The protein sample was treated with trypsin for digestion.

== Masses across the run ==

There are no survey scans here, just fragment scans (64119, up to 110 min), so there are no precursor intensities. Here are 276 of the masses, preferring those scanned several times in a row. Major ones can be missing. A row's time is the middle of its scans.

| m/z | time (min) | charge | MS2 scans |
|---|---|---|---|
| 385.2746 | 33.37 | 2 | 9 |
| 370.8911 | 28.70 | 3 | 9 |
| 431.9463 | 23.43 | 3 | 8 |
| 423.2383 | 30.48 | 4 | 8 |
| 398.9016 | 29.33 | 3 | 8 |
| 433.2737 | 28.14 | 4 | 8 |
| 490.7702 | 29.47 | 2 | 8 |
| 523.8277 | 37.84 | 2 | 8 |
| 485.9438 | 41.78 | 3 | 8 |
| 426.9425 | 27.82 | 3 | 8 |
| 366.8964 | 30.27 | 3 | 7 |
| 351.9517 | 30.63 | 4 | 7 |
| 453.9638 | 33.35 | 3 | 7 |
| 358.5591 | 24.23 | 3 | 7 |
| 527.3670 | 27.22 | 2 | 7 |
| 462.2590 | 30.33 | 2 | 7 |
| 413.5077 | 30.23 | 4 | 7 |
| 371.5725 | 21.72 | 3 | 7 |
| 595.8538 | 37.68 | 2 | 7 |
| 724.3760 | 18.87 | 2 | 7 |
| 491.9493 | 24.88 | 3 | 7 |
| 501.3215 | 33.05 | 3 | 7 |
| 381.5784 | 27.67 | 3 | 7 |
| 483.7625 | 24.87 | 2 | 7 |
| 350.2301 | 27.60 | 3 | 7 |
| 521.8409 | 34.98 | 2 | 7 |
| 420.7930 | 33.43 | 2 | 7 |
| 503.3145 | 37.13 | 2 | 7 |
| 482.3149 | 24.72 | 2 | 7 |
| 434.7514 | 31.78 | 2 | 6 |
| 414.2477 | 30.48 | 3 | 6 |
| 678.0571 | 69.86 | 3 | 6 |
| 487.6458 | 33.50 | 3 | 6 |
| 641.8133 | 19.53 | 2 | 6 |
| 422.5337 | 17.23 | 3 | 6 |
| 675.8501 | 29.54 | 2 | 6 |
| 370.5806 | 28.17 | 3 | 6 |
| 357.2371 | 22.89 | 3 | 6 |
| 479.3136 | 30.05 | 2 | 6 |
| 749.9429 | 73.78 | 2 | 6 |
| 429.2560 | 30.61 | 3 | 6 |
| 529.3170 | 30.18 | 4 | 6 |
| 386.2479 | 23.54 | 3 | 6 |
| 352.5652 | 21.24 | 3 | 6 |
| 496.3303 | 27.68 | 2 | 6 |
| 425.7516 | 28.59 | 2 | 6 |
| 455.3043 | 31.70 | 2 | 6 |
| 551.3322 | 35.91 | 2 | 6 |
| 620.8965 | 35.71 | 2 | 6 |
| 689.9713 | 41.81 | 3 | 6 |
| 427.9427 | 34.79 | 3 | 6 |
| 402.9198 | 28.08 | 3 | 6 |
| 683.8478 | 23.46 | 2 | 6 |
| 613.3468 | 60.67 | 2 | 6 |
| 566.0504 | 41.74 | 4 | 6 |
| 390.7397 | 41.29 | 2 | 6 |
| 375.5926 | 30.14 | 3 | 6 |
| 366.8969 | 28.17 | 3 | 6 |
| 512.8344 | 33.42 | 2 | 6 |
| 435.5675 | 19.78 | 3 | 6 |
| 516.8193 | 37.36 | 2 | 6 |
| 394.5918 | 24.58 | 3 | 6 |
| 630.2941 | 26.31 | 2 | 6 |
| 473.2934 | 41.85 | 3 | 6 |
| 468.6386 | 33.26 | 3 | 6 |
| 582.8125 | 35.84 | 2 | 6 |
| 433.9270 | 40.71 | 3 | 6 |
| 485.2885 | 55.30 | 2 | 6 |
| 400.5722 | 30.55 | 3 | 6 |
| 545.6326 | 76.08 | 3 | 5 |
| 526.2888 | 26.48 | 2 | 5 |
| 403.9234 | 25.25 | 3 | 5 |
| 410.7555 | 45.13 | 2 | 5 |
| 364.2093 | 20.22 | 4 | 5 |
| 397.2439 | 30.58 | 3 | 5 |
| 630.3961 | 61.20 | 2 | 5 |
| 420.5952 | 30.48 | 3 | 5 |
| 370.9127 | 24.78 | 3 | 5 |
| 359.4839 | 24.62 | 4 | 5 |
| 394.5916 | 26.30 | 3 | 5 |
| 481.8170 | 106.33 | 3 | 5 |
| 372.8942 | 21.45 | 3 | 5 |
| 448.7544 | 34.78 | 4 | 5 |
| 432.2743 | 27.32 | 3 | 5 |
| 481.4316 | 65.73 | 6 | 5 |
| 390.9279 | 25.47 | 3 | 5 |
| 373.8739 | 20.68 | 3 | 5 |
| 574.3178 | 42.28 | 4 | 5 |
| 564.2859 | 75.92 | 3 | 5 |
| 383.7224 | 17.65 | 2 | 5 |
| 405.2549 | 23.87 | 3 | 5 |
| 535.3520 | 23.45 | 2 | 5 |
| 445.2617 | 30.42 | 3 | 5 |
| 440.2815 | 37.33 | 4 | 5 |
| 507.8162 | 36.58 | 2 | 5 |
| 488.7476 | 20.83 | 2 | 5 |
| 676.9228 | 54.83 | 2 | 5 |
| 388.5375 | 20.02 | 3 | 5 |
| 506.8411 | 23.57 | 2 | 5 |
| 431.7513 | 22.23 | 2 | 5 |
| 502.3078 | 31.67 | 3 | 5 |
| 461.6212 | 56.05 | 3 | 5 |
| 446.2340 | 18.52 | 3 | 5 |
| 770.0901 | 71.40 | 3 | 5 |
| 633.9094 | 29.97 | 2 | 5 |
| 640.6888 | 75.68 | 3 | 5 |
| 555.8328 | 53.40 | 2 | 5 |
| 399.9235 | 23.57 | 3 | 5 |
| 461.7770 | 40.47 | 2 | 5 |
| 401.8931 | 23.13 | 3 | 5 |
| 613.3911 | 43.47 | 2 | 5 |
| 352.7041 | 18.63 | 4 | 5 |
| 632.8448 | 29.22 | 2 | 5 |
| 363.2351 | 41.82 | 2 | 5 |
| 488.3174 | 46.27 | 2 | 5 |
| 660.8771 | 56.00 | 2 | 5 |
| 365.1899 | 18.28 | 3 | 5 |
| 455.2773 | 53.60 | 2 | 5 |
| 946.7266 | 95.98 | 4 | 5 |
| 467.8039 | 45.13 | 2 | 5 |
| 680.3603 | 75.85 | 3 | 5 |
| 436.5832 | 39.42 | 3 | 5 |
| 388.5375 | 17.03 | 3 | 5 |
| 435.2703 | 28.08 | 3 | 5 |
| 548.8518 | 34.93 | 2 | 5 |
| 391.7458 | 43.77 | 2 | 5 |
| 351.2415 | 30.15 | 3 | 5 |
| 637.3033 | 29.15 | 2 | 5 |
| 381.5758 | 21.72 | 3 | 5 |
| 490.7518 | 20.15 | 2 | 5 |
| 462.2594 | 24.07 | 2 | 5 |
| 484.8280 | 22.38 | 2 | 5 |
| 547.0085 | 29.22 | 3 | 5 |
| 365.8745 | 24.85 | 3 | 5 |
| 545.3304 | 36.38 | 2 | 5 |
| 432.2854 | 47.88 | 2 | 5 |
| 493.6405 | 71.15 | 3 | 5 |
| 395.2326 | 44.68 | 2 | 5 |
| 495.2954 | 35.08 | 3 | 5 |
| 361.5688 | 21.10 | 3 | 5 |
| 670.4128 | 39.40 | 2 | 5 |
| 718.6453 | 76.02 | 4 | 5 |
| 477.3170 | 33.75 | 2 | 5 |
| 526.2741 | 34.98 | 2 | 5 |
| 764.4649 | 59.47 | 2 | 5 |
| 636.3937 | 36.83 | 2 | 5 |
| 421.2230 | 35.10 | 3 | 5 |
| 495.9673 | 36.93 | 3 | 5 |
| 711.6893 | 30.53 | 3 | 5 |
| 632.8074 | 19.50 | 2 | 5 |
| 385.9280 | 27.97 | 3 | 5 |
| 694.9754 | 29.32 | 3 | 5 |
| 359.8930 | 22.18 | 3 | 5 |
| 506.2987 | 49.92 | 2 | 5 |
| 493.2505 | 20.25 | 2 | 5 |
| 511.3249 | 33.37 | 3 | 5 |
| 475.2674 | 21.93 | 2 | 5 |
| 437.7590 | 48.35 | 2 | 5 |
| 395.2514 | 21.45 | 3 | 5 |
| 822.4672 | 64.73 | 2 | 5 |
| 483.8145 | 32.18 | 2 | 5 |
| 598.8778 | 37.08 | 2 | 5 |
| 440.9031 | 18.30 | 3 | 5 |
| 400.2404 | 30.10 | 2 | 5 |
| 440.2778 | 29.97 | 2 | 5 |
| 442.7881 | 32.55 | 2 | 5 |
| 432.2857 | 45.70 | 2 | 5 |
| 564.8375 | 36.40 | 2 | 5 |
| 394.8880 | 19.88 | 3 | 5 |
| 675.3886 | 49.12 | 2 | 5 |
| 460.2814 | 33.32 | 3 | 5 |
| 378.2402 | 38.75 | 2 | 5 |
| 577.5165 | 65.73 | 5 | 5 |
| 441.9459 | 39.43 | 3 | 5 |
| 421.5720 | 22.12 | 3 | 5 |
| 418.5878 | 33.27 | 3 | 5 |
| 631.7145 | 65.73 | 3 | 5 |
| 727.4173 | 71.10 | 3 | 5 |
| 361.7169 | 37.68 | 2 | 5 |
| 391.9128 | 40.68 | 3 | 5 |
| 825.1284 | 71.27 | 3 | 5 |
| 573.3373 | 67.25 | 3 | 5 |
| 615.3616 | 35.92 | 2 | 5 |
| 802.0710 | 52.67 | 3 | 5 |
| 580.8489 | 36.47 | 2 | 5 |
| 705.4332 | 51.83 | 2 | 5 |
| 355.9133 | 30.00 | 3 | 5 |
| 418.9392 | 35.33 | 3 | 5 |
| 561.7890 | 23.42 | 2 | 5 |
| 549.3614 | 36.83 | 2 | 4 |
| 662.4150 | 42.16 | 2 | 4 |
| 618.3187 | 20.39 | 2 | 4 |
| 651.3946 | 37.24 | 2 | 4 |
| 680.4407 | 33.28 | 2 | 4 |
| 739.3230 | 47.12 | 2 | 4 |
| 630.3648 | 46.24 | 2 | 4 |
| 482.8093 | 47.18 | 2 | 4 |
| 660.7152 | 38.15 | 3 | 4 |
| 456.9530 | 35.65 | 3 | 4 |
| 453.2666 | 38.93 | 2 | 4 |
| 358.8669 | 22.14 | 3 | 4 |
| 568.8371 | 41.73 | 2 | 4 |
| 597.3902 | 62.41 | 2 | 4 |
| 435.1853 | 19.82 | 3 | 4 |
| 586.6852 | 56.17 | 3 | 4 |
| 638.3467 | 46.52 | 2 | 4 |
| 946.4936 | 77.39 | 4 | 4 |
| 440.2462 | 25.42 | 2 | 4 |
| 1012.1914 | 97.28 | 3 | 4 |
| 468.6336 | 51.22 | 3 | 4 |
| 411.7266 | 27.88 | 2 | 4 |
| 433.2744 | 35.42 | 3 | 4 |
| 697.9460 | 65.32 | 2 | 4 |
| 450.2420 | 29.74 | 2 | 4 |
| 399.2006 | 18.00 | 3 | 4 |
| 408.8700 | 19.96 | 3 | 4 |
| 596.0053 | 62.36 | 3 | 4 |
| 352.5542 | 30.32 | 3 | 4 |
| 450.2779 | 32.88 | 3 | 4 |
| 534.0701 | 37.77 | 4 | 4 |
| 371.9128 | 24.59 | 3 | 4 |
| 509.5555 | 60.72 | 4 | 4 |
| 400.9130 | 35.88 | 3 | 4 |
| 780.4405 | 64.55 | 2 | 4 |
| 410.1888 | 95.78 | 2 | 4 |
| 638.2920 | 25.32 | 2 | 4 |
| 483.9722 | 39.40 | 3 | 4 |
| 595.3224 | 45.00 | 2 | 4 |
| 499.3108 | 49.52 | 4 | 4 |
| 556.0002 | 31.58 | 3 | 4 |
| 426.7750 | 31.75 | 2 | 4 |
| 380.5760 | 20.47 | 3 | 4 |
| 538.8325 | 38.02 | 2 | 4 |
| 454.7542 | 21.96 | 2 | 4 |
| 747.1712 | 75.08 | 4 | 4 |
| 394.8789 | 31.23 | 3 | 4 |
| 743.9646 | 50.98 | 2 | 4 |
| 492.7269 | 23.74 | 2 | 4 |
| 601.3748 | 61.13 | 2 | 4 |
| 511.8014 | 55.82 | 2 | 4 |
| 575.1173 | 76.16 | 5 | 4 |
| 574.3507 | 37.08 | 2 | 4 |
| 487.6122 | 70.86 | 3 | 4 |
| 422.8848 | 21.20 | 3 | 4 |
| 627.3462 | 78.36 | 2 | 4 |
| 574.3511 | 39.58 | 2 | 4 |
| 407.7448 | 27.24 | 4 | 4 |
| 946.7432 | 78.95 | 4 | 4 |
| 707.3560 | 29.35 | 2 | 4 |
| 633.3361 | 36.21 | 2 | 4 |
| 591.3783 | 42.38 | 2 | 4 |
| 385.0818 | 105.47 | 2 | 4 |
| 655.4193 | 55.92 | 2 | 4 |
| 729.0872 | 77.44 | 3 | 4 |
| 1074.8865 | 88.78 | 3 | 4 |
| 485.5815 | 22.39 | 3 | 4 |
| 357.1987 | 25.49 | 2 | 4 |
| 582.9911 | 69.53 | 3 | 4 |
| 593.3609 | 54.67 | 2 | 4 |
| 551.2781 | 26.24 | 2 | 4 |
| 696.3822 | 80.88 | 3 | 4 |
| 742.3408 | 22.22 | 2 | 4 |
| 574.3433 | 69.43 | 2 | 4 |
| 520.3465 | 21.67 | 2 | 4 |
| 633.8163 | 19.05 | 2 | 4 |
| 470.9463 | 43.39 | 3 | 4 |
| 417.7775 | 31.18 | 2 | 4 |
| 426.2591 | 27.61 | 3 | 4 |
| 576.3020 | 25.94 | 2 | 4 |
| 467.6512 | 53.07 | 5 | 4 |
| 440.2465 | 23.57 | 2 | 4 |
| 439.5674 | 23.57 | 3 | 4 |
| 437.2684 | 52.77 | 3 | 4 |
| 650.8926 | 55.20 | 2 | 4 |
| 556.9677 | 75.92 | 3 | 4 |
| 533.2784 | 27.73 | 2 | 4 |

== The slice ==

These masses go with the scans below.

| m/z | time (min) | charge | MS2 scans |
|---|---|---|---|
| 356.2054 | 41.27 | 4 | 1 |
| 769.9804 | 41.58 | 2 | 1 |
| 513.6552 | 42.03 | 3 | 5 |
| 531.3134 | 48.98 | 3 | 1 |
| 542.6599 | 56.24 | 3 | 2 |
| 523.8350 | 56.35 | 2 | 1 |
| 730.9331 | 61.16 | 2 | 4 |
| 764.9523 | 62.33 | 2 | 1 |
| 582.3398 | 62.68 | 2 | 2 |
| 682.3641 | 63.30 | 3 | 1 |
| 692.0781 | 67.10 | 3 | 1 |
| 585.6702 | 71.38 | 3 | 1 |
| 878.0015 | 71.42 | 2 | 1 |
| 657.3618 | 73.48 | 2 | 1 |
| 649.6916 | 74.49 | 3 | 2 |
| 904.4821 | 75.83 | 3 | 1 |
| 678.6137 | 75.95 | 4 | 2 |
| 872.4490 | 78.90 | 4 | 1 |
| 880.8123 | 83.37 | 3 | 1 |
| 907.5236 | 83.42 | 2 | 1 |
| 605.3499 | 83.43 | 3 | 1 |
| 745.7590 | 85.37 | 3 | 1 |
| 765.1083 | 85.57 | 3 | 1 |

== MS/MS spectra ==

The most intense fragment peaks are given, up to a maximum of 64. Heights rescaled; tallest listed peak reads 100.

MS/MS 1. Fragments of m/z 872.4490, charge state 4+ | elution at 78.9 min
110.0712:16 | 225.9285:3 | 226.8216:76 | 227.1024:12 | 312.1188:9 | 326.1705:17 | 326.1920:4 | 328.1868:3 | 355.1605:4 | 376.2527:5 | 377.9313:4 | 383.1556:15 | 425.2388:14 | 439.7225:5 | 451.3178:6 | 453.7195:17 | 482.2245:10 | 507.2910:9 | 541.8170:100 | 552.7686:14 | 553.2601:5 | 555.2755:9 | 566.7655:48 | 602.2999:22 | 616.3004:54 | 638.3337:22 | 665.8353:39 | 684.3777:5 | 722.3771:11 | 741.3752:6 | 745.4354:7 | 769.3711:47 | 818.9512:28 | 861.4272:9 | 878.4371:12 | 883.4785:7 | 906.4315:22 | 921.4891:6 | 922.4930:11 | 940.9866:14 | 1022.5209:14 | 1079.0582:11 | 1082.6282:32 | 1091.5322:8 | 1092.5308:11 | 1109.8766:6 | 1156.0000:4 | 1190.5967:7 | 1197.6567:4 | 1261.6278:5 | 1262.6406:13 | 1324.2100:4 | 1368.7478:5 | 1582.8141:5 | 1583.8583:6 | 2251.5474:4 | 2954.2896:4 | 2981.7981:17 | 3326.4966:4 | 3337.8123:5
Plausible peptides:
1) (tmtpro)-AMMMHPEVVLYDEPTAGLDPYNTK(tmtpro)R, 0.99
Peak annotations:
- y6^2, 541.8170
- b8^2, 616.3004
- b7^2, 566.7655
- b4, 769.3711
- b9^2, 665.8353
- y6, 1082.6282
- y12^2, 818.9512
- b3, 638.3337
- b5, 906.4315
- internal-PEV, 326.1705
- b5^2, 453.7195
- immonium H, 110.0712
- y15^2, 1022.5209
- internal-PEVV, 425.2388
- y14^2, 940.9866
- a5, 878.4371
- internal-PE, 227.1024
- y16^2, 1079.0582
- b10^2, 722.3771
- b2, 507.2910
- b12^2, 861.4272
- internal-PTAGLD, 555.2755
- y13^2, 883.4785
- a4, 741.3752
- y9^2, 684.3777
- b1, 376.2527
- y7, 1197.6567
- internal-EVV, 328.1868

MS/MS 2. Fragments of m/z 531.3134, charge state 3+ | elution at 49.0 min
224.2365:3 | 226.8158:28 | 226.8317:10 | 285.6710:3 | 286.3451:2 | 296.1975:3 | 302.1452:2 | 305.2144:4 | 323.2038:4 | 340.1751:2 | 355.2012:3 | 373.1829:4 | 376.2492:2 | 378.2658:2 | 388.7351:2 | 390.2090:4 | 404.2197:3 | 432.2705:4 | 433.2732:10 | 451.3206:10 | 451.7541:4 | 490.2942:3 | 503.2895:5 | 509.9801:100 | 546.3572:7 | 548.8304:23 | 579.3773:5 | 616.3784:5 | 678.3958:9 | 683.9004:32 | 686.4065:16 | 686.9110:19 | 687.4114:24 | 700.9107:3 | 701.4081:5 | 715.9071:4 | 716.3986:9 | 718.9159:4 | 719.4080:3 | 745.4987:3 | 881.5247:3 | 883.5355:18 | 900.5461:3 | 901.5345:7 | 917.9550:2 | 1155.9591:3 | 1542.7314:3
Plausible peptides:
1) (tmtpro)-TM(ox)RPVAILAGSR, 0.90
Peak annotations:
- precursor-64^3, 509.9801
- y7, 687.4114
- y9, 883.5355
- y5, 503.2895
- y6, 616.3784
- y4-17, 373.1829
- cleaved tag, 305.2144
- y4, 390.2090
- b3^2, 355.2012
- a1, 378.2658
- y3-17, 302.1452

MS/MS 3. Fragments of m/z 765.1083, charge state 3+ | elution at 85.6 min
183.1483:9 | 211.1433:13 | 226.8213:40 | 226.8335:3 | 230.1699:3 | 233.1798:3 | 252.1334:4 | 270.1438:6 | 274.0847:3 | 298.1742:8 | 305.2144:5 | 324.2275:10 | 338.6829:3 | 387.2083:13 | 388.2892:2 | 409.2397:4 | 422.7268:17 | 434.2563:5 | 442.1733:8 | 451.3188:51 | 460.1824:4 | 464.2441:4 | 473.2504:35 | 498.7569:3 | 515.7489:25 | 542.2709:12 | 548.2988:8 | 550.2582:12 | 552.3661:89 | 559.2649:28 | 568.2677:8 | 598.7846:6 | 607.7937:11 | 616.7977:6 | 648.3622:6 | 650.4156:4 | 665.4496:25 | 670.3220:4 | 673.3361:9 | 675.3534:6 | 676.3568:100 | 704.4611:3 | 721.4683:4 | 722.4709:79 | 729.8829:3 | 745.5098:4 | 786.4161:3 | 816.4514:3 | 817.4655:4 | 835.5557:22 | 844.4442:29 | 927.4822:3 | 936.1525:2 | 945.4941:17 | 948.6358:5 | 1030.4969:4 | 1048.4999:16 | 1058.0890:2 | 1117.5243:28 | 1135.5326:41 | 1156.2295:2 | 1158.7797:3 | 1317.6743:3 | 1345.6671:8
Plausible peptides:
1) (tmtpro)-EGGQPATCSPLLLGITK(tmtpro), 0.99
Peak annotations:
- b4, 676.3568
- y2, 552.3661
- y4, 722.4709
- y1, 451.3188
- b9, 1135.5326
- b6, 844.4442
- b9-18, 1117.5243
- y3, 665.4496
- y5, 835.5557
- b7, 945.4941
- b8, 1048.4999
- internal-PL, 211.1433
- internal-PLL, 324.2275
- internal-PL-28, 183.1483
- internal-SPL, 298.1742
- b11, 1345.6671
- b3, 548.2988
- a4, 648.3622
- internal-PAT, 270.1438
- y6, 948.6358
- cleaved tag, 305.2144
- b1, 434.2563
- internal-PATCS, 460.1824
- internal-PAT-18, 252.1334
- b8-18, 1030.4969
- b7-18, 927.4822
- y4-18, 704.4611
- a11, 1317.6743
- a6, 816.4514
- y8, 1158.7797

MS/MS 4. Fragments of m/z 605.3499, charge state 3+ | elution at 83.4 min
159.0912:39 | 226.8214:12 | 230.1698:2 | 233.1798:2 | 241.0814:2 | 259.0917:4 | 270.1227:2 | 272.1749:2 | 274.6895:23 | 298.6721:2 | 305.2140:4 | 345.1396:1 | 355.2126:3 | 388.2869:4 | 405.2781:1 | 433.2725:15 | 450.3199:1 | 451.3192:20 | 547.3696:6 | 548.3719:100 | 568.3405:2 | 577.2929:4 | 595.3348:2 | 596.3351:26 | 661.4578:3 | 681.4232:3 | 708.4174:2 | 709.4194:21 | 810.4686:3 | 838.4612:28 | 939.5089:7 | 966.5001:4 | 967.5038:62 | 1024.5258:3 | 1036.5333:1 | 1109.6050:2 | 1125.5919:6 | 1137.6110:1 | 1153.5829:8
Plausible peptides:
1) (tmtpro)-QYLEEWIPK(tmtpro), 0.99
Peak annotations:
- y2, 548.3719
- b5, 967.5038
- immonium W, 159.0912
- b4, 838.4612
- b2, 596.3351
- y2^2, 274.6895
- b3, 709.4194
- y1, 451.3192
- b1, 433.2725
- b6, 1153.5829
- a5, 939.5089
- a6, 1125.5919
- cleaved tag, 305.2140
- internal-EE, 259.0917
- y3, 661.4578
- a3, 681.4232
- a4, 810.4686
- a2, 568.3405
- internal-EE-18, 241.0814
- a1, 405.2781

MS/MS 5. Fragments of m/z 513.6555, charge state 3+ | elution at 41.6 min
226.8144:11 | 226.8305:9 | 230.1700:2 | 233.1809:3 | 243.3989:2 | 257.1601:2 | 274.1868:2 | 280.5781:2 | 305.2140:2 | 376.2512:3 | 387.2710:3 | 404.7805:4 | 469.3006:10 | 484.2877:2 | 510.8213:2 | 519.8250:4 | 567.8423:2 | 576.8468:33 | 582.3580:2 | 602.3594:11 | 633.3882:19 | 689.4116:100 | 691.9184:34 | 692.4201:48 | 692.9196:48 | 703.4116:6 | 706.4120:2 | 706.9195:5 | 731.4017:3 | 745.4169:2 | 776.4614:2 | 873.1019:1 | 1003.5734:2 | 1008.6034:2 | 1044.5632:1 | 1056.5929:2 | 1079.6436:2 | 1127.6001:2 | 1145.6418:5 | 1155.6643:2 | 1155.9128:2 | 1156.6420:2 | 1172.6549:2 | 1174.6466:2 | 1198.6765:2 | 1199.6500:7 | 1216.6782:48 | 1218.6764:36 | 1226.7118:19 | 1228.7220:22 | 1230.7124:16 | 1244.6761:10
Plausible peptides:
1) (tmtpro)-AK(tmtpro)ETNLVR, 0.99
Peak annotations:
- b5^2, 576.8468
- b6^2, 633.3882
- y5, 602.3594
- b3^2, 469.3006
- b4^2, 519.8250
- b2^2, 404.7805
- y6, 731.4017
- b1, 376.2512
- y3, 387.2710
- y7^2, 582.3580
- y2, 274.1868
- b4-18^2, 510.8213
- cleaved tag, 305.2140
- y2-17, 257.1601
- y4-17, 484.2877
- b5-18^2, 567.8423

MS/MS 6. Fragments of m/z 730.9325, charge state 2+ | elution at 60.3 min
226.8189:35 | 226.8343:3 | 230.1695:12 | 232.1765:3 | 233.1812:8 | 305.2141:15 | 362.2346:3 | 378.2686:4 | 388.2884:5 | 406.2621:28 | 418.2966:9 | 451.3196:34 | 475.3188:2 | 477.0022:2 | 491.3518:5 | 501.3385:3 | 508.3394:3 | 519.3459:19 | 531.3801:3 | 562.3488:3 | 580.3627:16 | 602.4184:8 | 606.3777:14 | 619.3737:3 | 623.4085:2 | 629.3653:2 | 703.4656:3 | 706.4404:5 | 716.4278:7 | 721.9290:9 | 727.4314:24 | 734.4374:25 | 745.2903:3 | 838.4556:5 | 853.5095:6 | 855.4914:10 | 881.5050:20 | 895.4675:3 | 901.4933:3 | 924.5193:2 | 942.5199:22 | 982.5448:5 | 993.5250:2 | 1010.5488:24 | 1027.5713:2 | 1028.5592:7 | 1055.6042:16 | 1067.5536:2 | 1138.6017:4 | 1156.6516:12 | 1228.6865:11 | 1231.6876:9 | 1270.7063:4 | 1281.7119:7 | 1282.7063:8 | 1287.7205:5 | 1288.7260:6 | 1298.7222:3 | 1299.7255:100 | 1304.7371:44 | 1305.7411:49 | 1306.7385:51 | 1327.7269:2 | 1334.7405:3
Plausible peptides:
1) (tmtpro)-TLSQFEK(tmtpro), 0.99
Peak annotations:
- y1, 451.3196
- b1, 406.2621
- b4, 734.4374
- y3, 727.4314
- b6, 1010.5488
- y5, 942.5199
- b5, 881.5050
- b2, 519.3459
- y6, 1055.6042
- y2, 580.3627
- cleaved tag, 305.2141
- b3, 606.3777
- y4, 855.4914
- precursor-18^2, 721.9290
- b4-18, 716.4278
- a5, 853.5095
- y4-17, 838.4556
- a2, 491.3518
- a4, 706.4404
- a1, 378.2686
- y2-18, 562.3488
- b2-18, 501.3385
- b6-17, 993.5250
- y5-18, 924.5193

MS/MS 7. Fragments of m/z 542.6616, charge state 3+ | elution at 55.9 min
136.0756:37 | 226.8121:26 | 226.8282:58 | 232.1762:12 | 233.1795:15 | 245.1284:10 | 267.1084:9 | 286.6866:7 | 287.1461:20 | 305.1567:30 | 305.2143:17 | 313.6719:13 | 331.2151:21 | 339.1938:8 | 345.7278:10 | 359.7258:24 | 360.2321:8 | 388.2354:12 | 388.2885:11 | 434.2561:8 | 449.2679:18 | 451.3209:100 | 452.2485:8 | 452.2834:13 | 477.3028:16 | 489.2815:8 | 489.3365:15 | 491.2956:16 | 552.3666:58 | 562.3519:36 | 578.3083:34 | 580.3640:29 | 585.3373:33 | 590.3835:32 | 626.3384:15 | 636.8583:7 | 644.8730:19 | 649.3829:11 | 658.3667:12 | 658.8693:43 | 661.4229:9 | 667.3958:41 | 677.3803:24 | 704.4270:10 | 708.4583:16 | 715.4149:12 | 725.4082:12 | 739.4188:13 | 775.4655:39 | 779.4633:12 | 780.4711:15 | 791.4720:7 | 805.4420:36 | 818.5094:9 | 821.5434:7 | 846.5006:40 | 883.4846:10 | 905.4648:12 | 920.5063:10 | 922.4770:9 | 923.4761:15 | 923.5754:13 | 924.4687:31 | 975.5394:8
Plausible peptides:
1) (tmtpro)-TALAGGAISEK(tmtpro), 0.99
Peak annotations:
- y1, 451.3209
- y3, 667.3958
- b7, 846.5006
- b6, 775.4655
- y2-18, 562.3519
- b3, 590.3835
- y2, 580.3640
- cleaved tag, 305.2143
- b2, 477.3028
- y4, 780.4711
- y3-18, 649.3829
- a7, 818.5094
- b4, 661.4229

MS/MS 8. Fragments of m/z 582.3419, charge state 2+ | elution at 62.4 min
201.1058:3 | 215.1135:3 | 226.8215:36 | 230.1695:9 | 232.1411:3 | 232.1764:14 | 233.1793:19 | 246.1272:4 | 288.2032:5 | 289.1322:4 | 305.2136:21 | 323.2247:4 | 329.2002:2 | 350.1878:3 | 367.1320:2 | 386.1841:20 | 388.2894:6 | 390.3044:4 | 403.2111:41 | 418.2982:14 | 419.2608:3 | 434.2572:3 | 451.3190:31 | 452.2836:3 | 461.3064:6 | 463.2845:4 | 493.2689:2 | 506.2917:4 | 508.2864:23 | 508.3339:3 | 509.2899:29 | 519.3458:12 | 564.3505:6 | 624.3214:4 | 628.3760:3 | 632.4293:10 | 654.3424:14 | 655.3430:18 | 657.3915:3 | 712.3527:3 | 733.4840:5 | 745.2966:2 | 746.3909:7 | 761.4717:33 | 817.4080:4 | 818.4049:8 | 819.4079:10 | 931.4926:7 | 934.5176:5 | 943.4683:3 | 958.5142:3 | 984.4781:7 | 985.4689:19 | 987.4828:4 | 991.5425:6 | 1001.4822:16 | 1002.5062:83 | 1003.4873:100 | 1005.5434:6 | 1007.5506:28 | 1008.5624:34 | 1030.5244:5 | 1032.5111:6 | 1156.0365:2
Plausible peptides:
1) (tmtpro)-LTIEPMR, 0.80
Peak annotations:
- y3, 403.2111
- b4, 761.4717
- cleaved tag, 305.2136
- y3-17, 386.1841
- b1, 418.2982
- b2, 519.3458
- b3, 632.4293
- y6, 746.3909
- a1, 390.3044
- y2-17, 289.1322

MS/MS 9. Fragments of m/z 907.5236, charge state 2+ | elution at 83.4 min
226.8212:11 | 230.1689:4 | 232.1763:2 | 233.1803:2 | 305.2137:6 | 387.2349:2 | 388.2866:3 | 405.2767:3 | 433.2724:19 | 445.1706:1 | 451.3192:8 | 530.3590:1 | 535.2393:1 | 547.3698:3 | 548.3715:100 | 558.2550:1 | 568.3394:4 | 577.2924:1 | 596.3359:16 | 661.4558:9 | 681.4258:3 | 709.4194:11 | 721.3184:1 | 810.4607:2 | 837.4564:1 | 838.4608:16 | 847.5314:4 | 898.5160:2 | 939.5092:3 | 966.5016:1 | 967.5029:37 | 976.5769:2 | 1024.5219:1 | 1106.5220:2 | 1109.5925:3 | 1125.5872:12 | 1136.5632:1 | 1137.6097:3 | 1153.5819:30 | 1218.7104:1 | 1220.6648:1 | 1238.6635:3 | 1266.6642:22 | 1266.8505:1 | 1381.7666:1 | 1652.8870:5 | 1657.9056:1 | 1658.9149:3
Same neutral mass as scan 4, in a different charge state and at about the same time. Shared peaks include scan 4's b2, b3, b4, b5, b6, y1, y2 and y3.
Plausible peptides:
1) (tmtpro)-QYLEEWIPK(tmtpro), 0.99
Peak annotations:
- y2, 548.3715
- b5, 967.5029
- b6, 1153.5819
- b7, 1266.6642
- b1, 433.2724
- b4, 838.4608
- b2, 596.3359
- a6, 1125.5872
- b3, 709.4194
- y3, 661.4558
- y1, 451.3192
- cleaved tag, 305.2137
- a2, 568.3394
- y4, 847.5314
- a1, 405.2767
- a7, 1238.6635
- a5, 939.5092
- a3, 681.4258
- y5, 976.5769
- precursor-18^2, 898.5160
- y2-18, 530.3590
- y7, 1218.7104
- internal-LEEW, 558.2550
- internal-EEW, 445.1706
- b6-17, 1136.5632
- internal-YLEE, 535.2393
- y8, 1381.7666

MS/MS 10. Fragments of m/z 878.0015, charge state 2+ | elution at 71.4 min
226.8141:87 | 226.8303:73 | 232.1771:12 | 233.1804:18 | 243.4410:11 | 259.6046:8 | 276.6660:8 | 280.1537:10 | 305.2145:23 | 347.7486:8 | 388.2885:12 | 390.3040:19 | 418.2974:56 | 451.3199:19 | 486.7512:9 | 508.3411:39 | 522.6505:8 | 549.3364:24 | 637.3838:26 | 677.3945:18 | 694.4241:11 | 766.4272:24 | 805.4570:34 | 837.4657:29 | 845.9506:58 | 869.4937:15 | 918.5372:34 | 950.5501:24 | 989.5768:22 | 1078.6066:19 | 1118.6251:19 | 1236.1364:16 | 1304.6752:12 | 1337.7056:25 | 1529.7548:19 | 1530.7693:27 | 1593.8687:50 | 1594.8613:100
Plausible peptides:
1) (tmtpro)-IMQQLAEEGK(tmtpro), 0.99
Peak annotations:
- b1, 418.2974
- y2, 508.3411
- b4, 805.4570
- b5, 918.5372
- y5, 837.4657
- y3, 637.3838
- y9, 1337.7056
- b2, 549.3364
- y6, 950.5501
- y4, 766.4272
- cleaved tag, 305.2145
- b6, 989.5768
- y7, 1078.6066
- b7, 1118.6251
- a1, 390.3040
- y1, 451.3199
- b3, 677.3945
- precursor-17^2, 869.4937
- b9, 1304.6752

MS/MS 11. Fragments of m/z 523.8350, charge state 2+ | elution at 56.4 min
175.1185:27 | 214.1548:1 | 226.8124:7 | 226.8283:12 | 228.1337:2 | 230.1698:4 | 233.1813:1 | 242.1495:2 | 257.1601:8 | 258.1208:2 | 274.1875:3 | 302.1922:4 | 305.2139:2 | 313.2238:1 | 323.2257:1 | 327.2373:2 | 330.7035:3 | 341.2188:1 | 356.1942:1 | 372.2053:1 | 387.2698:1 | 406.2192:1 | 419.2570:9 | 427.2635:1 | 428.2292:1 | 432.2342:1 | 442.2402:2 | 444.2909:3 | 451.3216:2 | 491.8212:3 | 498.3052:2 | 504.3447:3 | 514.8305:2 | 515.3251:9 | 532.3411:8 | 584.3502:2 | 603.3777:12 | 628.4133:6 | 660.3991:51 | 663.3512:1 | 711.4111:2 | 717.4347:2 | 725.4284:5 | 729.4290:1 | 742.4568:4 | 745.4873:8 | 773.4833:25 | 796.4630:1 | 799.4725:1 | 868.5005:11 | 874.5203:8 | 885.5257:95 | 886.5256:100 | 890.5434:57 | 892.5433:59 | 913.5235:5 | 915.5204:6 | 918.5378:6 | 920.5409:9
Plausible peptides:
1) (tmtpro)-NLAGIVR, 0.99
Peak annotations:
- b4, 660.3991
- y1, 175.1185
- b5, 773.4833
- b3, 603.3777
- b1, 419.2570
- y5, 515.3251
- y2-17, 257.1601
- b2, 532.3411
- a5, 745.4873
- y6, 628.4133
- y4, 444.2909
- y2, 274.1875
- a2, 504.3447
- cleaved tag, 305.2139
- internal-LAG, 242.1495
- precursor-18^2, 514.8305
- y5-17, 498.3052
- internal-AGIV, 341.2188
- y3, 387.2698
- y4-17, 427.2635

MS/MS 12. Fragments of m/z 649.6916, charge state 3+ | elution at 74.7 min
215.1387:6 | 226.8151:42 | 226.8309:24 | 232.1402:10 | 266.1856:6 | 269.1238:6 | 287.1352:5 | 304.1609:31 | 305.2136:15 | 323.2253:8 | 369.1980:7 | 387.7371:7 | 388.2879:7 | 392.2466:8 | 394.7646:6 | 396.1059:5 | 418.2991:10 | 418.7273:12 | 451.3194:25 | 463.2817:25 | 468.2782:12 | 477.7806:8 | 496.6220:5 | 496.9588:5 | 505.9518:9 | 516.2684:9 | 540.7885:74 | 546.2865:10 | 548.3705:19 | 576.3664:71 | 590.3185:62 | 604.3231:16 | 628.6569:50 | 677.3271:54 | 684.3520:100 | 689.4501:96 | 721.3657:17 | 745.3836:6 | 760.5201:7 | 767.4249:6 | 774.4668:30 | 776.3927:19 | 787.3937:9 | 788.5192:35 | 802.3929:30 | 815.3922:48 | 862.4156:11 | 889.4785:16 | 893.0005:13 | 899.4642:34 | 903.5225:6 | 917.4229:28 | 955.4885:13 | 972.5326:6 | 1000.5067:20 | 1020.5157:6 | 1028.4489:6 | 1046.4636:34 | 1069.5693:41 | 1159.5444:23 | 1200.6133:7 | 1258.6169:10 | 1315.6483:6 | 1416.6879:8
Plausible peptides:
1) (tmtpro)-SALLVLEDGTQFHGR, 0.99
Peak annotations:
- b4, 689.4501
- b3, 576.3664
- b5, 788.5192
- y9, 1046.4636
- y7, 802.3929
- y8, 917.4229
- b2, 463.2817
- y10, 1159.5444
- a3, 548.3705
- cleaved tag, 305.2136
- y2, 232.1402
- y11, 1258.6169
- y4, 516.2684
- b1, 392.2466
- y3, 369.1980
- a5, 760.5201
- y9-18, 1028.4489
- internal-GTQ-18, 269.1238
- internal-GTQ, 287.1352

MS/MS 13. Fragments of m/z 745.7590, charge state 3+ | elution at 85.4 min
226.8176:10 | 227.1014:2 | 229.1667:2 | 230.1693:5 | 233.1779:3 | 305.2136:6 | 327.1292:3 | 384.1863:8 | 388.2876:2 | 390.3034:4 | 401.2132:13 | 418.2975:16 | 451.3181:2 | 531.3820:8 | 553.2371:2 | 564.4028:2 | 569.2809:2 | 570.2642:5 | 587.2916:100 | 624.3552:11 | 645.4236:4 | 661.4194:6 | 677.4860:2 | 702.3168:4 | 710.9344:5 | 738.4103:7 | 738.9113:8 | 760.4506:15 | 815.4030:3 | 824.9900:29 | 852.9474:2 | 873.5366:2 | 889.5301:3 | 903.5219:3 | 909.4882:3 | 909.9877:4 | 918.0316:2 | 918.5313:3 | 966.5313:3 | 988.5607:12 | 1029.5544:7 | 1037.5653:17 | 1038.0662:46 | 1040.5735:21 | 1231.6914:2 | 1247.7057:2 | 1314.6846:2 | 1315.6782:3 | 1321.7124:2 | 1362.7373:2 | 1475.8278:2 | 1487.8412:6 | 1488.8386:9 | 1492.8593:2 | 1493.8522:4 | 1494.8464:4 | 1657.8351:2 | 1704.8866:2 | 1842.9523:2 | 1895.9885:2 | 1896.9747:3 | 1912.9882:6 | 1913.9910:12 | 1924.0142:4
Plausible peptides:
1) (tmtpro)-LLNDLDK(tmtpro)LDWPER, 0.99
Peak annotations:
- y4, 587.2916
- b9^2, 824.9900
- b1, 418.2975
- b4, 760.4506
- y3, 401.2132
- b6, 988.5607
- y7^2, 624.3552
- y9^2 13C, 738.9113
- y3-17, 384.1863
- b2, 531.3820
- y9^2, 738.4103
- cleaved tag, 305.2136
- internal-LDK(tmtpro), 661.4194
- y4-17, 570.2642
- b7^2, 710.9344
- y12^2 13C, 909.9877
- a1, 390.3034
- y5, 702.3168
- b3, 645.4236
- y12^2, 909.4882
- y6, 815.4030
- b10^2 13C, 918.5313
- y7, 1247.7057
- b5, 873.5366
- y4-18, 569.2809
- b10^2, 918.0316
- y8, 1362.7373
- y11, 1704.8866
- y11^2, 852.9474
- internal-PE, 227.1014

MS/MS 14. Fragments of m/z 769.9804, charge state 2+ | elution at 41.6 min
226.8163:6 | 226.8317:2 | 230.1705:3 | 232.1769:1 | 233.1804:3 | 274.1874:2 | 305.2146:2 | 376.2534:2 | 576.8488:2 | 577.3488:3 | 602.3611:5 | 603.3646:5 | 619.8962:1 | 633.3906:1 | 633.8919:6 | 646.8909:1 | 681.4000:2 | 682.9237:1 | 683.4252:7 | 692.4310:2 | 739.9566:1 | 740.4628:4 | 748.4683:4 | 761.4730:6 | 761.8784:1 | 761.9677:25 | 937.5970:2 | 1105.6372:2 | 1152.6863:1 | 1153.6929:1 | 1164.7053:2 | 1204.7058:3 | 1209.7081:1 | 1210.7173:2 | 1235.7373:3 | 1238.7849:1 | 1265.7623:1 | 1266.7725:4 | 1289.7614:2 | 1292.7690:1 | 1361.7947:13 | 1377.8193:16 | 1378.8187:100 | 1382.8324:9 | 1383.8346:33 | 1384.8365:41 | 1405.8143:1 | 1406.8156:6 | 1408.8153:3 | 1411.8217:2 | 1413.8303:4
The same neutral mass as scan 5, at another charge and at about the same time. Shared peaks include that scan's b1, b5^2, b6^2, y2 and y5.
Plausible peptides:
1) (tmtpro)-AK(tmtpro)ETNLVR, 0.90
Peak annotations:
- precursor-17^2, 761.4730
- y5, 602.3611
- cleaved tag, 305.2146
- b3, 937.5970
- b1, 376.2534
- b5^2, 576.8488
- y2, 274.1874
- b6^2, 633.3906
- b5 13C, 1153.6929
- b7^2, 682.9237
- b6, 1265.7623
- b5, 1152.6863

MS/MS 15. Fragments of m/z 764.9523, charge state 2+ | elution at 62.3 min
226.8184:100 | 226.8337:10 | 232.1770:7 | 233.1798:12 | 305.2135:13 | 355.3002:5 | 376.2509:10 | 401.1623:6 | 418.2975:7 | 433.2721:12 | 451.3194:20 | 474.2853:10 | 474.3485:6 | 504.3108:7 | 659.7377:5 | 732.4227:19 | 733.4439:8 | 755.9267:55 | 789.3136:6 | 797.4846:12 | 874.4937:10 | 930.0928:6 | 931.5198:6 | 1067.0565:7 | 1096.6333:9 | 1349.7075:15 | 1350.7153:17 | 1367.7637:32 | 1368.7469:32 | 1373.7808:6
Plausible peptides:
1) (tmtpro)-QALDAAGFK(tmtpro), 0.99
Peak annotations:
- y1, 451.3194
- b4, 732.4227
- cleaved tag, 305.2135
- y5, 797.4846
- b1, 433.2721
- b6, 874.4937
- y8, 1096.6333
- b2, 504.3108
- b7, 931.5198

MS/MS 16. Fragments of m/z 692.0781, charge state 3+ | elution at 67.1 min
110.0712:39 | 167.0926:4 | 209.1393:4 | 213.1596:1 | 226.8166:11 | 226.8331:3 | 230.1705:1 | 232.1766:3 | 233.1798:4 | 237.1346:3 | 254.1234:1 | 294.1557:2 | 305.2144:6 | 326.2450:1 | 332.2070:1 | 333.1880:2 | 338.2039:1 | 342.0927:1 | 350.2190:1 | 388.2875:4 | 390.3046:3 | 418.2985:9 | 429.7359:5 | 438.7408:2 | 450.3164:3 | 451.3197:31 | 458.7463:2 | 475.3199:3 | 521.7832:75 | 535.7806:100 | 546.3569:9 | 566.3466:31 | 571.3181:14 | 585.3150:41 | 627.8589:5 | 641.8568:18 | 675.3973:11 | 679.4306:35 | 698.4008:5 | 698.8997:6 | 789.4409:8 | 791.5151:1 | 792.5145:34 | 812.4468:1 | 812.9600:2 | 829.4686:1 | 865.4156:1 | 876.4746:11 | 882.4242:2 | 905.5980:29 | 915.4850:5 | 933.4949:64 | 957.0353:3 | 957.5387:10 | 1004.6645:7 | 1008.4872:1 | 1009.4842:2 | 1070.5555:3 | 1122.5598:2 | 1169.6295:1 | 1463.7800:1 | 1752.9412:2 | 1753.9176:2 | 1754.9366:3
Plausible peptides:
1) (tmtpro)-IGAENSGHVILLDK(tmtpro), 0.99
Peak annotations:
- b8^2, 535.7806
- b7, 933.4949
- b9^2, 585.3150
- immonium H, 110.0712
- y3, 679.4306
- y4, 792.5145
- y1, 451.3197
- y2, 566.3466
- y5, 905.5980
- b10^2, 641.8568
- b4, 675.3973
- b6, 876.4746
- b1, 418.2985
- b3, 546.3569
- b5, 789.4409
- y6, 1004.6645
- b11^2 13C, 698.8997
- cleaved tag, 305.2144
- b11^2, 698.4008
- b7-18, 915.4850
- internal-HV-28, 209.1393
- b8, 1070.5555
- b2, 475.3199
- internal-HV, 237.1346
- a1, 390.3046
- internal-GHV, 294.1557
- b13^2, 812.4468
- internal-HVI, 350.2190
- b9, 1169.6295
- internal-VI, 213.1596
- internal-VIL, 326.2450

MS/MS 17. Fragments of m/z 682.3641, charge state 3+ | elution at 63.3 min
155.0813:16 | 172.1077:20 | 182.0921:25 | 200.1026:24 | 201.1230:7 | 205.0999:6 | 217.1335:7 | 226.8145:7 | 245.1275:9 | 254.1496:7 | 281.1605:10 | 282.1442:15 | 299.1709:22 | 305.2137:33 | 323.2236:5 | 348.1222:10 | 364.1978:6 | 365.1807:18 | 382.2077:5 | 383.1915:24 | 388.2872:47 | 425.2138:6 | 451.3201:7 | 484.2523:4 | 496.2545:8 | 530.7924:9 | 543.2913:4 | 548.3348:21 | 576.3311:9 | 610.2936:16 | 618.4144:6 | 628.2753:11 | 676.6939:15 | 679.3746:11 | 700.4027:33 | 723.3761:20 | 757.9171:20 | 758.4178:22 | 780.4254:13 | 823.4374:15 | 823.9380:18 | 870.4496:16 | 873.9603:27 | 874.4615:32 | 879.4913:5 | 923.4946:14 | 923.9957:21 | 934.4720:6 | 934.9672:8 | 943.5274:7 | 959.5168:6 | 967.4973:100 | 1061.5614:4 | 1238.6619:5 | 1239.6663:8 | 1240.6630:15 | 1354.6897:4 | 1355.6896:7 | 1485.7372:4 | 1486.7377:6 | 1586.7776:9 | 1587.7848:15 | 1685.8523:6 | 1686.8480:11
Plausible peptides:
1) QAVTMDK(tmtpro)PFLNAYSR, 0.99
Peak annotations:
- y8, 967.4973
- y9^2, 700.4027
- cleaved tag, 305.2137
- y12^2 13C, 874.4615
- y12^2, 873.9603
- b2-18, 182.0921
- b2, 200.1026
- b4-17, 383.1915
- y10^2 13C, 758.4178
- b3, 299.1709
- internal-DK(tmtpro), 548.3348
- y13^2 13C, 923.9957
- a2, 172.1077
- y6, 723.3761
- y10^2, 757.9171
- y11^2 13C, 823.9380
- y5, 610.2936
- y7, 870.4496
- b3-17, 282.1442
- precursor-17^3, 676.6939
- y11^2, 823.4374
- y13^2, 923.4946
- internal-TMDK(tmtpro), 780.4254
- b6-18, 628.2753
- internal-MDK(tmtpro), 679.3746
- internal-TMD, 348.1222
- b3-18, 281.1605
- internal-PF, 245.1275
- b7-18^2, 530.7924
- y4, 496.2545
- internal-PF-28, 217.1335
- internal-VT, 201.1230
- y3, 425.2138
- b4-18, 382.2077
- y8^2, 484.2523
- b7-17, 1061.5614
- internal-PFLNA, 543.2913

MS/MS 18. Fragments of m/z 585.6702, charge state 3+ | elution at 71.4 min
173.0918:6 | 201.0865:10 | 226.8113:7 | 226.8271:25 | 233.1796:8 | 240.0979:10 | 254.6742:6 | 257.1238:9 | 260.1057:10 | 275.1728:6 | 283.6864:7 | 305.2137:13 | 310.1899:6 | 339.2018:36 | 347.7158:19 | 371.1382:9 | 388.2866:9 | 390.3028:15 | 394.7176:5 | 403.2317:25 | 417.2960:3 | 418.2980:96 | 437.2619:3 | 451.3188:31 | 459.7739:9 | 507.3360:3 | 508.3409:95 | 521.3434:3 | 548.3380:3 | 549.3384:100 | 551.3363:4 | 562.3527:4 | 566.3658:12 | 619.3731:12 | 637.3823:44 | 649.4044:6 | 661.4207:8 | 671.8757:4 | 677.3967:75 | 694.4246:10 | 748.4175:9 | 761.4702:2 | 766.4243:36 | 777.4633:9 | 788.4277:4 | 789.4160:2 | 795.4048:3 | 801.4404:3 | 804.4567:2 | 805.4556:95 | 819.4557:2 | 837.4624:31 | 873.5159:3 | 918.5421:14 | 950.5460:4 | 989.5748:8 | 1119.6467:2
The same neutral mass as scan 10, at another charge and at about the same time. The peaks in common include scan 10's b5, b6, y1, y2, y3, y4, y5 and y6.
Plausible peptides:
1) (tmtpro)-IMQQLAEEGK(tmtpro), 0.99
Peak annotations:
- b2, 549.3384
- b1, 418.2980
- y2, 508.3409
- b4, 805.4556
- b3, 677.3967
- y3, 637.3823
- y4, 766.4243
- y1, 451.3188
- y5, 837.4624
- a1, 390.3028
- b5, 918.5421
- cleaved tag, 305.2137
- y3-18, 619.3731
- internal-MQ, 260.1057
- internal-AE, 201.0865
- internal-QQ, 257.1238
- a4, 777.4633
- y4-18, 748.4175
- b6, 989.5748
- internal-AE-28, 173.0918
- y2^2, 254.6742
- a3, 649.4044
- y3-18^2, 310.1899
- y6, 950.5460
- b4-17, 788.4277
- a2, 521.3434
- y5-18, 819.4557

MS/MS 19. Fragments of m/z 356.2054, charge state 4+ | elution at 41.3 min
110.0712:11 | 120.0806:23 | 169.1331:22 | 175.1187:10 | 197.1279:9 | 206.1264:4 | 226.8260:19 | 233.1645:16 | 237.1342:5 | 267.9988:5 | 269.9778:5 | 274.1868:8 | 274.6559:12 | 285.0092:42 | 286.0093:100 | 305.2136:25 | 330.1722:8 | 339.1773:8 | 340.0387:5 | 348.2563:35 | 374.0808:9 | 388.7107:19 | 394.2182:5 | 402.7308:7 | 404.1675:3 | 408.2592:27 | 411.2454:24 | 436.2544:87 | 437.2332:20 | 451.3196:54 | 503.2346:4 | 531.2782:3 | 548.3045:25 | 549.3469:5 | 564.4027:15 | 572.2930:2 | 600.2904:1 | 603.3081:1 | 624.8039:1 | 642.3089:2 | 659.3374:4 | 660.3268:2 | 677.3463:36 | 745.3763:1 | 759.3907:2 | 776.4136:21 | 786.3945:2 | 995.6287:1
Plausible peptides:
1) (tmtpro)-MLPVEHHVR, 0.99
Peak annotations:
- b1, 436.2544
- y5, 677.3463
- a1, 408.2592
- cleaved tag, 305.2136
- y4, 548.3045
- y3, 411.2454
- internal-PV-28, 169.1331
- y6, 776.4136
- y7^2, 437.2332
- y6^2, 388.7107
- y4^2, 274.6559
- immonium H, 110.0712
- y1, 175.1187
- internal-PV, 197.1279
- y5-18^2, 330.1722
- y2, 274.1868
- y5^2, 339.1773
- y3-17, 394.2182
- internal-HV, 237.1342
- internal-VEHH, 503.2346
- y3^2, 206.1264
- y5-18, 659.3374
- internal-EHH, 404.1675
- y4-17, 531.2782
- y6-17, 759.3907
- internal-PVEHH, 600.2904

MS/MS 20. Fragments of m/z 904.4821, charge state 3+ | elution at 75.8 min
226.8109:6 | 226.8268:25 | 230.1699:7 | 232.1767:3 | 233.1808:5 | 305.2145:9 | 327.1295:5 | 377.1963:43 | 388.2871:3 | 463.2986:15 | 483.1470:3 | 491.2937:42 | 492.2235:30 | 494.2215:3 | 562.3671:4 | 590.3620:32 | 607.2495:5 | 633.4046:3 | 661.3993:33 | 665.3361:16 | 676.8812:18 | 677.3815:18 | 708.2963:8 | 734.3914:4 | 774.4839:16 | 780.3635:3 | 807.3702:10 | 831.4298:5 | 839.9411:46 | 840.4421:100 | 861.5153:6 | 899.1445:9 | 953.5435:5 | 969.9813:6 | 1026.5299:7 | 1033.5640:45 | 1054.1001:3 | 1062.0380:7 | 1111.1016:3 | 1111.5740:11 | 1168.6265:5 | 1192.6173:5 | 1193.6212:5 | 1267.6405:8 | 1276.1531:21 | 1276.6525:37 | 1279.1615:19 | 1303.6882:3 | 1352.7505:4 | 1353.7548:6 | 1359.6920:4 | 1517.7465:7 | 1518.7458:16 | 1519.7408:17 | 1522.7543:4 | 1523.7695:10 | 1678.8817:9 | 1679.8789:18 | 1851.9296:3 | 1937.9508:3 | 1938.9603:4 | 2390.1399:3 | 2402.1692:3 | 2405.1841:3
Plausible peptides:
1) (tmtpro)-WVALSGDPNDIK(tmtpro)VTDDAMR, 0.99
Peak annotations:
- y12^2, 839.9411
- b7, 1033.5640
- y3, 377.1963
- b1, 491.2937
- b3, 661.3993
- b2, 590.3620
- y4, 492.2235
- y9^2 13C, 677.3815
- y9^2, 676.8812
- y12 13C, 1679.8789
- b4, 774.4839
- a1, 463.2986
- y7, 807.3702
- y12, 1678.8817
- cleaved tag, 305.2145
- y6, 708.2963
- b5, 861.5153
- y9 13C, 1353.7548
- internal-DPN, 327.1295
- y5, 607.2495
- y12-17^2, 831.4298
- a2, 562.3671
- b10, 1359.6920
- y10^2, 734.3914
- y9, 1352.7505
- y15 13C, 1938.9603
- a3, 633.4046
- y15, 1937.9508

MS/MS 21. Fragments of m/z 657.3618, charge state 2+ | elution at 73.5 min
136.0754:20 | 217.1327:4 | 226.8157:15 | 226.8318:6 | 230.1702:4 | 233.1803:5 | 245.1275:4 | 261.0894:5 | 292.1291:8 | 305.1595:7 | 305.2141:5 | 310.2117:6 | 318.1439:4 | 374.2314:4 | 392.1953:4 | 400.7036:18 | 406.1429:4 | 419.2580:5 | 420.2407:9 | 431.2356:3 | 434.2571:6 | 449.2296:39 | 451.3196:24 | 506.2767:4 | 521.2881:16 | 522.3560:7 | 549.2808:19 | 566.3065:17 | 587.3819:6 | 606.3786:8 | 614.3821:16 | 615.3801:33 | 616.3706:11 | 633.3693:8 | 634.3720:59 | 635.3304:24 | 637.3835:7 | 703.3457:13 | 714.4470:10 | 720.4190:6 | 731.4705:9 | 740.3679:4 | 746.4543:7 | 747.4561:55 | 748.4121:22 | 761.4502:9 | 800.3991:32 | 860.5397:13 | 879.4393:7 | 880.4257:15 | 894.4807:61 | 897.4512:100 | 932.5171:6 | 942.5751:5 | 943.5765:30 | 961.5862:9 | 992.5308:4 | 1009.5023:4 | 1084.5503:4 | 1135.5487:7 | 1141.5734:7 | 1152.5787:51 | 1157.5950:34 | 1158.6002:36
Plausible peptides:
1) (tmtpro)-DSQIPFFR, 0.40
Peak annotations:
- y7, 894.4807
- b3, 635.3304
- b4, 748.4121
- y4-17, 549.2808
- y4, 566.3065
- b1, 420.2407
- y2-17, 305.1595
- a4, 720.4190
- cleaved tag, 305.2141
- b6, 992.5308
Further peaks fit a co-eluting peptide: (tmtpro)-ESILLTIPPGSQAGQR (3+, m/z 657.71): y4 431.2356, b2 521.2881, b3 634.3720, y7 703.3457, b4 747.4561, y8 800.3991, b5 860.5397, y9 897.4512, b6 961.5862

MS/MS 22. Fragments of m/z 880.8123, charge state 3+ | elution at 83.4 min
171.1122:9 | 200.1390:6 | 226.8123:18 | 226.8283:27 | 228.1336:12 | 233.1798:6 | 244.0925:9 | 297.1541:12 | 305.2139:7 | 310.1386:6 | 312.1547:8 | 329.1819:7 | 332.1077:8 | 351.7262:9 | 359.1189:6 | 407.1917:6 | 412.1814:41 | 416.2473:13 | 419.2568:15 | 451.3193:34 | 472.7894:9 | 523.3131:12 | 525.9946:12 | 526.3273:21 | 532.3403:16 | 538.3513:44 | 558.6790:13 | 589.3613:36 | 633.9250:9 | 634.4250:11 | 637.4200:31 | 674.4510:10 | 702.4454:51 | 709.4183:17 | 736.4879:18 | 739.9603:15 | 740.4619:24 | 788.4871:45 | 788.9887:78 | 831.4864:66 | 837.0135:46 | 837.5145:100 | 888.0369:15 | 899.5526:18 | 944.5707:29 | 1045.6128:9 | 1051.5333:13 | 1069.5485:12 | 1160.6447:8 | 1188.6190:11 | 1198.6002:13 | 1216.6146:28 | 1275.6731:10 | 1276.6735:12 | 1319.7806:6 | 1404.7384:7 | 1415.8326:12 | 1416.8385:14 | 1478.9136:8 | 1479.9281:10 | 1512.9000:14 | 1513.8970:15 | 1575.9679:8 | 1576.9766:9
Plausible peptides:
1) (tmtpro)-TFGVGESSFPAQDIYVVSK(tmtpro) via the M+1 peak, 0.90
Peak annotations:
- y2, 538.3513
- y1, 451.3193
- y3, 637.4200
- b9, 1216.6146
- y5, 899.5526
- y4, 736.4879
- b4, 709.4183
- b8-18, 1051.5333
- b9-18, 1198.6002
- b8, 1069.5485
- a9, 1188.6190
- cleaved tag, 305.2139

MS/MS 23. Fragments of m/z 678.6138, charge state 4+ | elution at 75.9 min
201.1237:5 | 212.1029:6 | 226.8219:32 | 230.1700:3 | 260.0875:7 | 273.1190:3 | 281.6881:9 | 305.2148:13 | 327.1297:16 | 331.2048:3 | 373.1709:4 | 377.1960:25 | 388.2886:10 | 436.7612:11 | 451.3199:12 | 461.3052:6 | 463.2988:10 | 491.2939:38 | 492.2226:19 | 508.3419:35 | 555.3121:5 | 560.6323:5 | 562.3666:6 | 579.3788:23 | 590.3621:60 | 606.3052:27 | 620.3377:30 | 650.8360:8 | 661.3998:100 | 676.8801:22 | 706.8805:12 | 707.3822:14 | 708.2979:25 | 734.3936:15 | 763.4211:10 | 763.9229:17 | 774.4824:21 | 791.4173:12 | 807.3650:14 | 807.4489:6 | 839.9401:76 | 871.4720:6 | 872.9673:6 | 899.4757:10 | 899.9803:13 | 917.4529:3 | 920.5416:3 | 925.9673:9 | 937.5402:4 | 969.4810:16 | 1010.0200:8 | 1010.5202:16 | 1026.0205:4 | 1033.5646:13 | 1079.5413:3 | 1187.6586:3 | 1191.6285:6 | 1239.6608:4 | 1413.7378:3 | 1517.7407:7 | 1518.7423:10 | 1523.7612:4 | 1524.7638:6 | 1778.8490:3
The same neutral mass as scan 20, at another charge and at about the same time. The peaks in common include scan 20's b7, y3, y4, y6, y7, y9^2, y10^2 and y12^2.
Plausible peptides:
1) (tmtpro)-WVALSGDPNDIK(tmtpro)VTDDAMR, 0.99
Peak annotations:
- b3, 661.3998
- y12^2, 839.9401
- b2, 590.3621
- b1, 491.2939
- y8^2, 620.3377
- y6, 708.2979
- y3, 377.1960
- y9^2, 676.8801
- b4, 774.4824
- y4, 492.2226
- internal-DPN, 327.1297
- y15^2, 969.4810
- y10^2, 734.3936
- y7, 807.3650
- cleaved tag, 305.2148
- b7, 1033.5646
- y11^2, 791.4173
- a1, 463.2988
- y14^2, 925.9673
- internal-SGD, 260.0875
- a2, 562.3666
- internal-PN, 212.1029
- internal-LS, 201.1237
- y8, 1239.6608
- internal-LSGD, 373.1709
- y16^2, 1026.0205
- y14-17^2, 917.4529

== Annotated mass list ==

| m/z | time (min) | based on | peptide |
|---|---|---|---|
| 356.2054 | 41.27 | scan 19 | (tmtpro)-MLPVEHHVR |
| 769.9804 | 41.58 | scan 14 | (tmtpro)-AK(tmtpro)ETNLVR |
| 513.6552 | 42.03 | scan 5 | (tmtpro)-AK(tmtpro)ETNLVR |
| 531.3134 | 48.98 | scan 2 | (tmtpro)-TM(ox)RPVAILAGSR |
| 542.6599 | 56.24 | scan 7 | (tmtpro)-TALAGGAISEK(tmtpro) |
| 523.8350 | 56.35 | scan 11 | (tmtpro)-NLAGIVR |
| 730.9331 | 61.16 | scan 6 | (tmtpro)-TLSQFEK(tmtpro) |
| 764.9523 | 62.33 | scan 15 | (tmtpro)-QALDAAGFK(tmtpro) |
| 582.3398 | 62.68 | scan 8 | (tmtpro)-LTIEPMR (uncertain) |
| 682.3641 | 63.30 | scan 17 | QAVTMDK(tmtpro)PFLNAYSR |
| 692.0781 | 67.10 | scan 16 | (tmtpro)-IGAENSGHVILLDK(tmtpro) |
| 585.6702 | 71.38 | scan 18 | (tmtpro)-IMQQLAEEGK(tmtpro) |
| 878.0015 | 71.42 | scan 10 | (tmtpro)-IMQQLAEEGK(tmtpro) |
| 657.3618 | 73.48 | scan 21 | (tmtpro)-DSQIPFFR (only a guess) |
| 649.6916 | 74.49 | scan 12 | (tmtpro)-SALLVLEDGTQFHGR |
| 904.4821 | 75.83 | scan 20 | (tmtpro)-WVALSGDPNDIK(tmtpro)VTDDAMR |
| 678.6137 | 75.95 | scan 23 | (tmtpro)-WVALSGDPNDIK(tmtpro)VTDDAMR |
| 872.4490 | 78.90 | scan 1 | (tmtpro)-AMMMHPEVVLYDEPTAGLDPYNTK(tmtpro)R |
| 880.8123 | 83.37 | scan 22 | (tmtpro)-TFGVGESSFPAQDIYVVSK(tmtpro) via the M+1 peak |
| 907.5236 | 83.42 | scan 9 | (tmtpro)-QYLEEWIPK(tmtpro) |
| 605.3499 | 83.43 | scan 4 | (tmtpro)-QYLEEWIPK(tmtpro) |
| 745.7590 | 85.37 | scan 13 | (tmtpro)-LLNDLDK(tmtpro)LDWPER |
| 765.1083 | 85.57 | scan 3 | (tmtpro)-EGGQPATCSPLLLGITK(tmtpro) |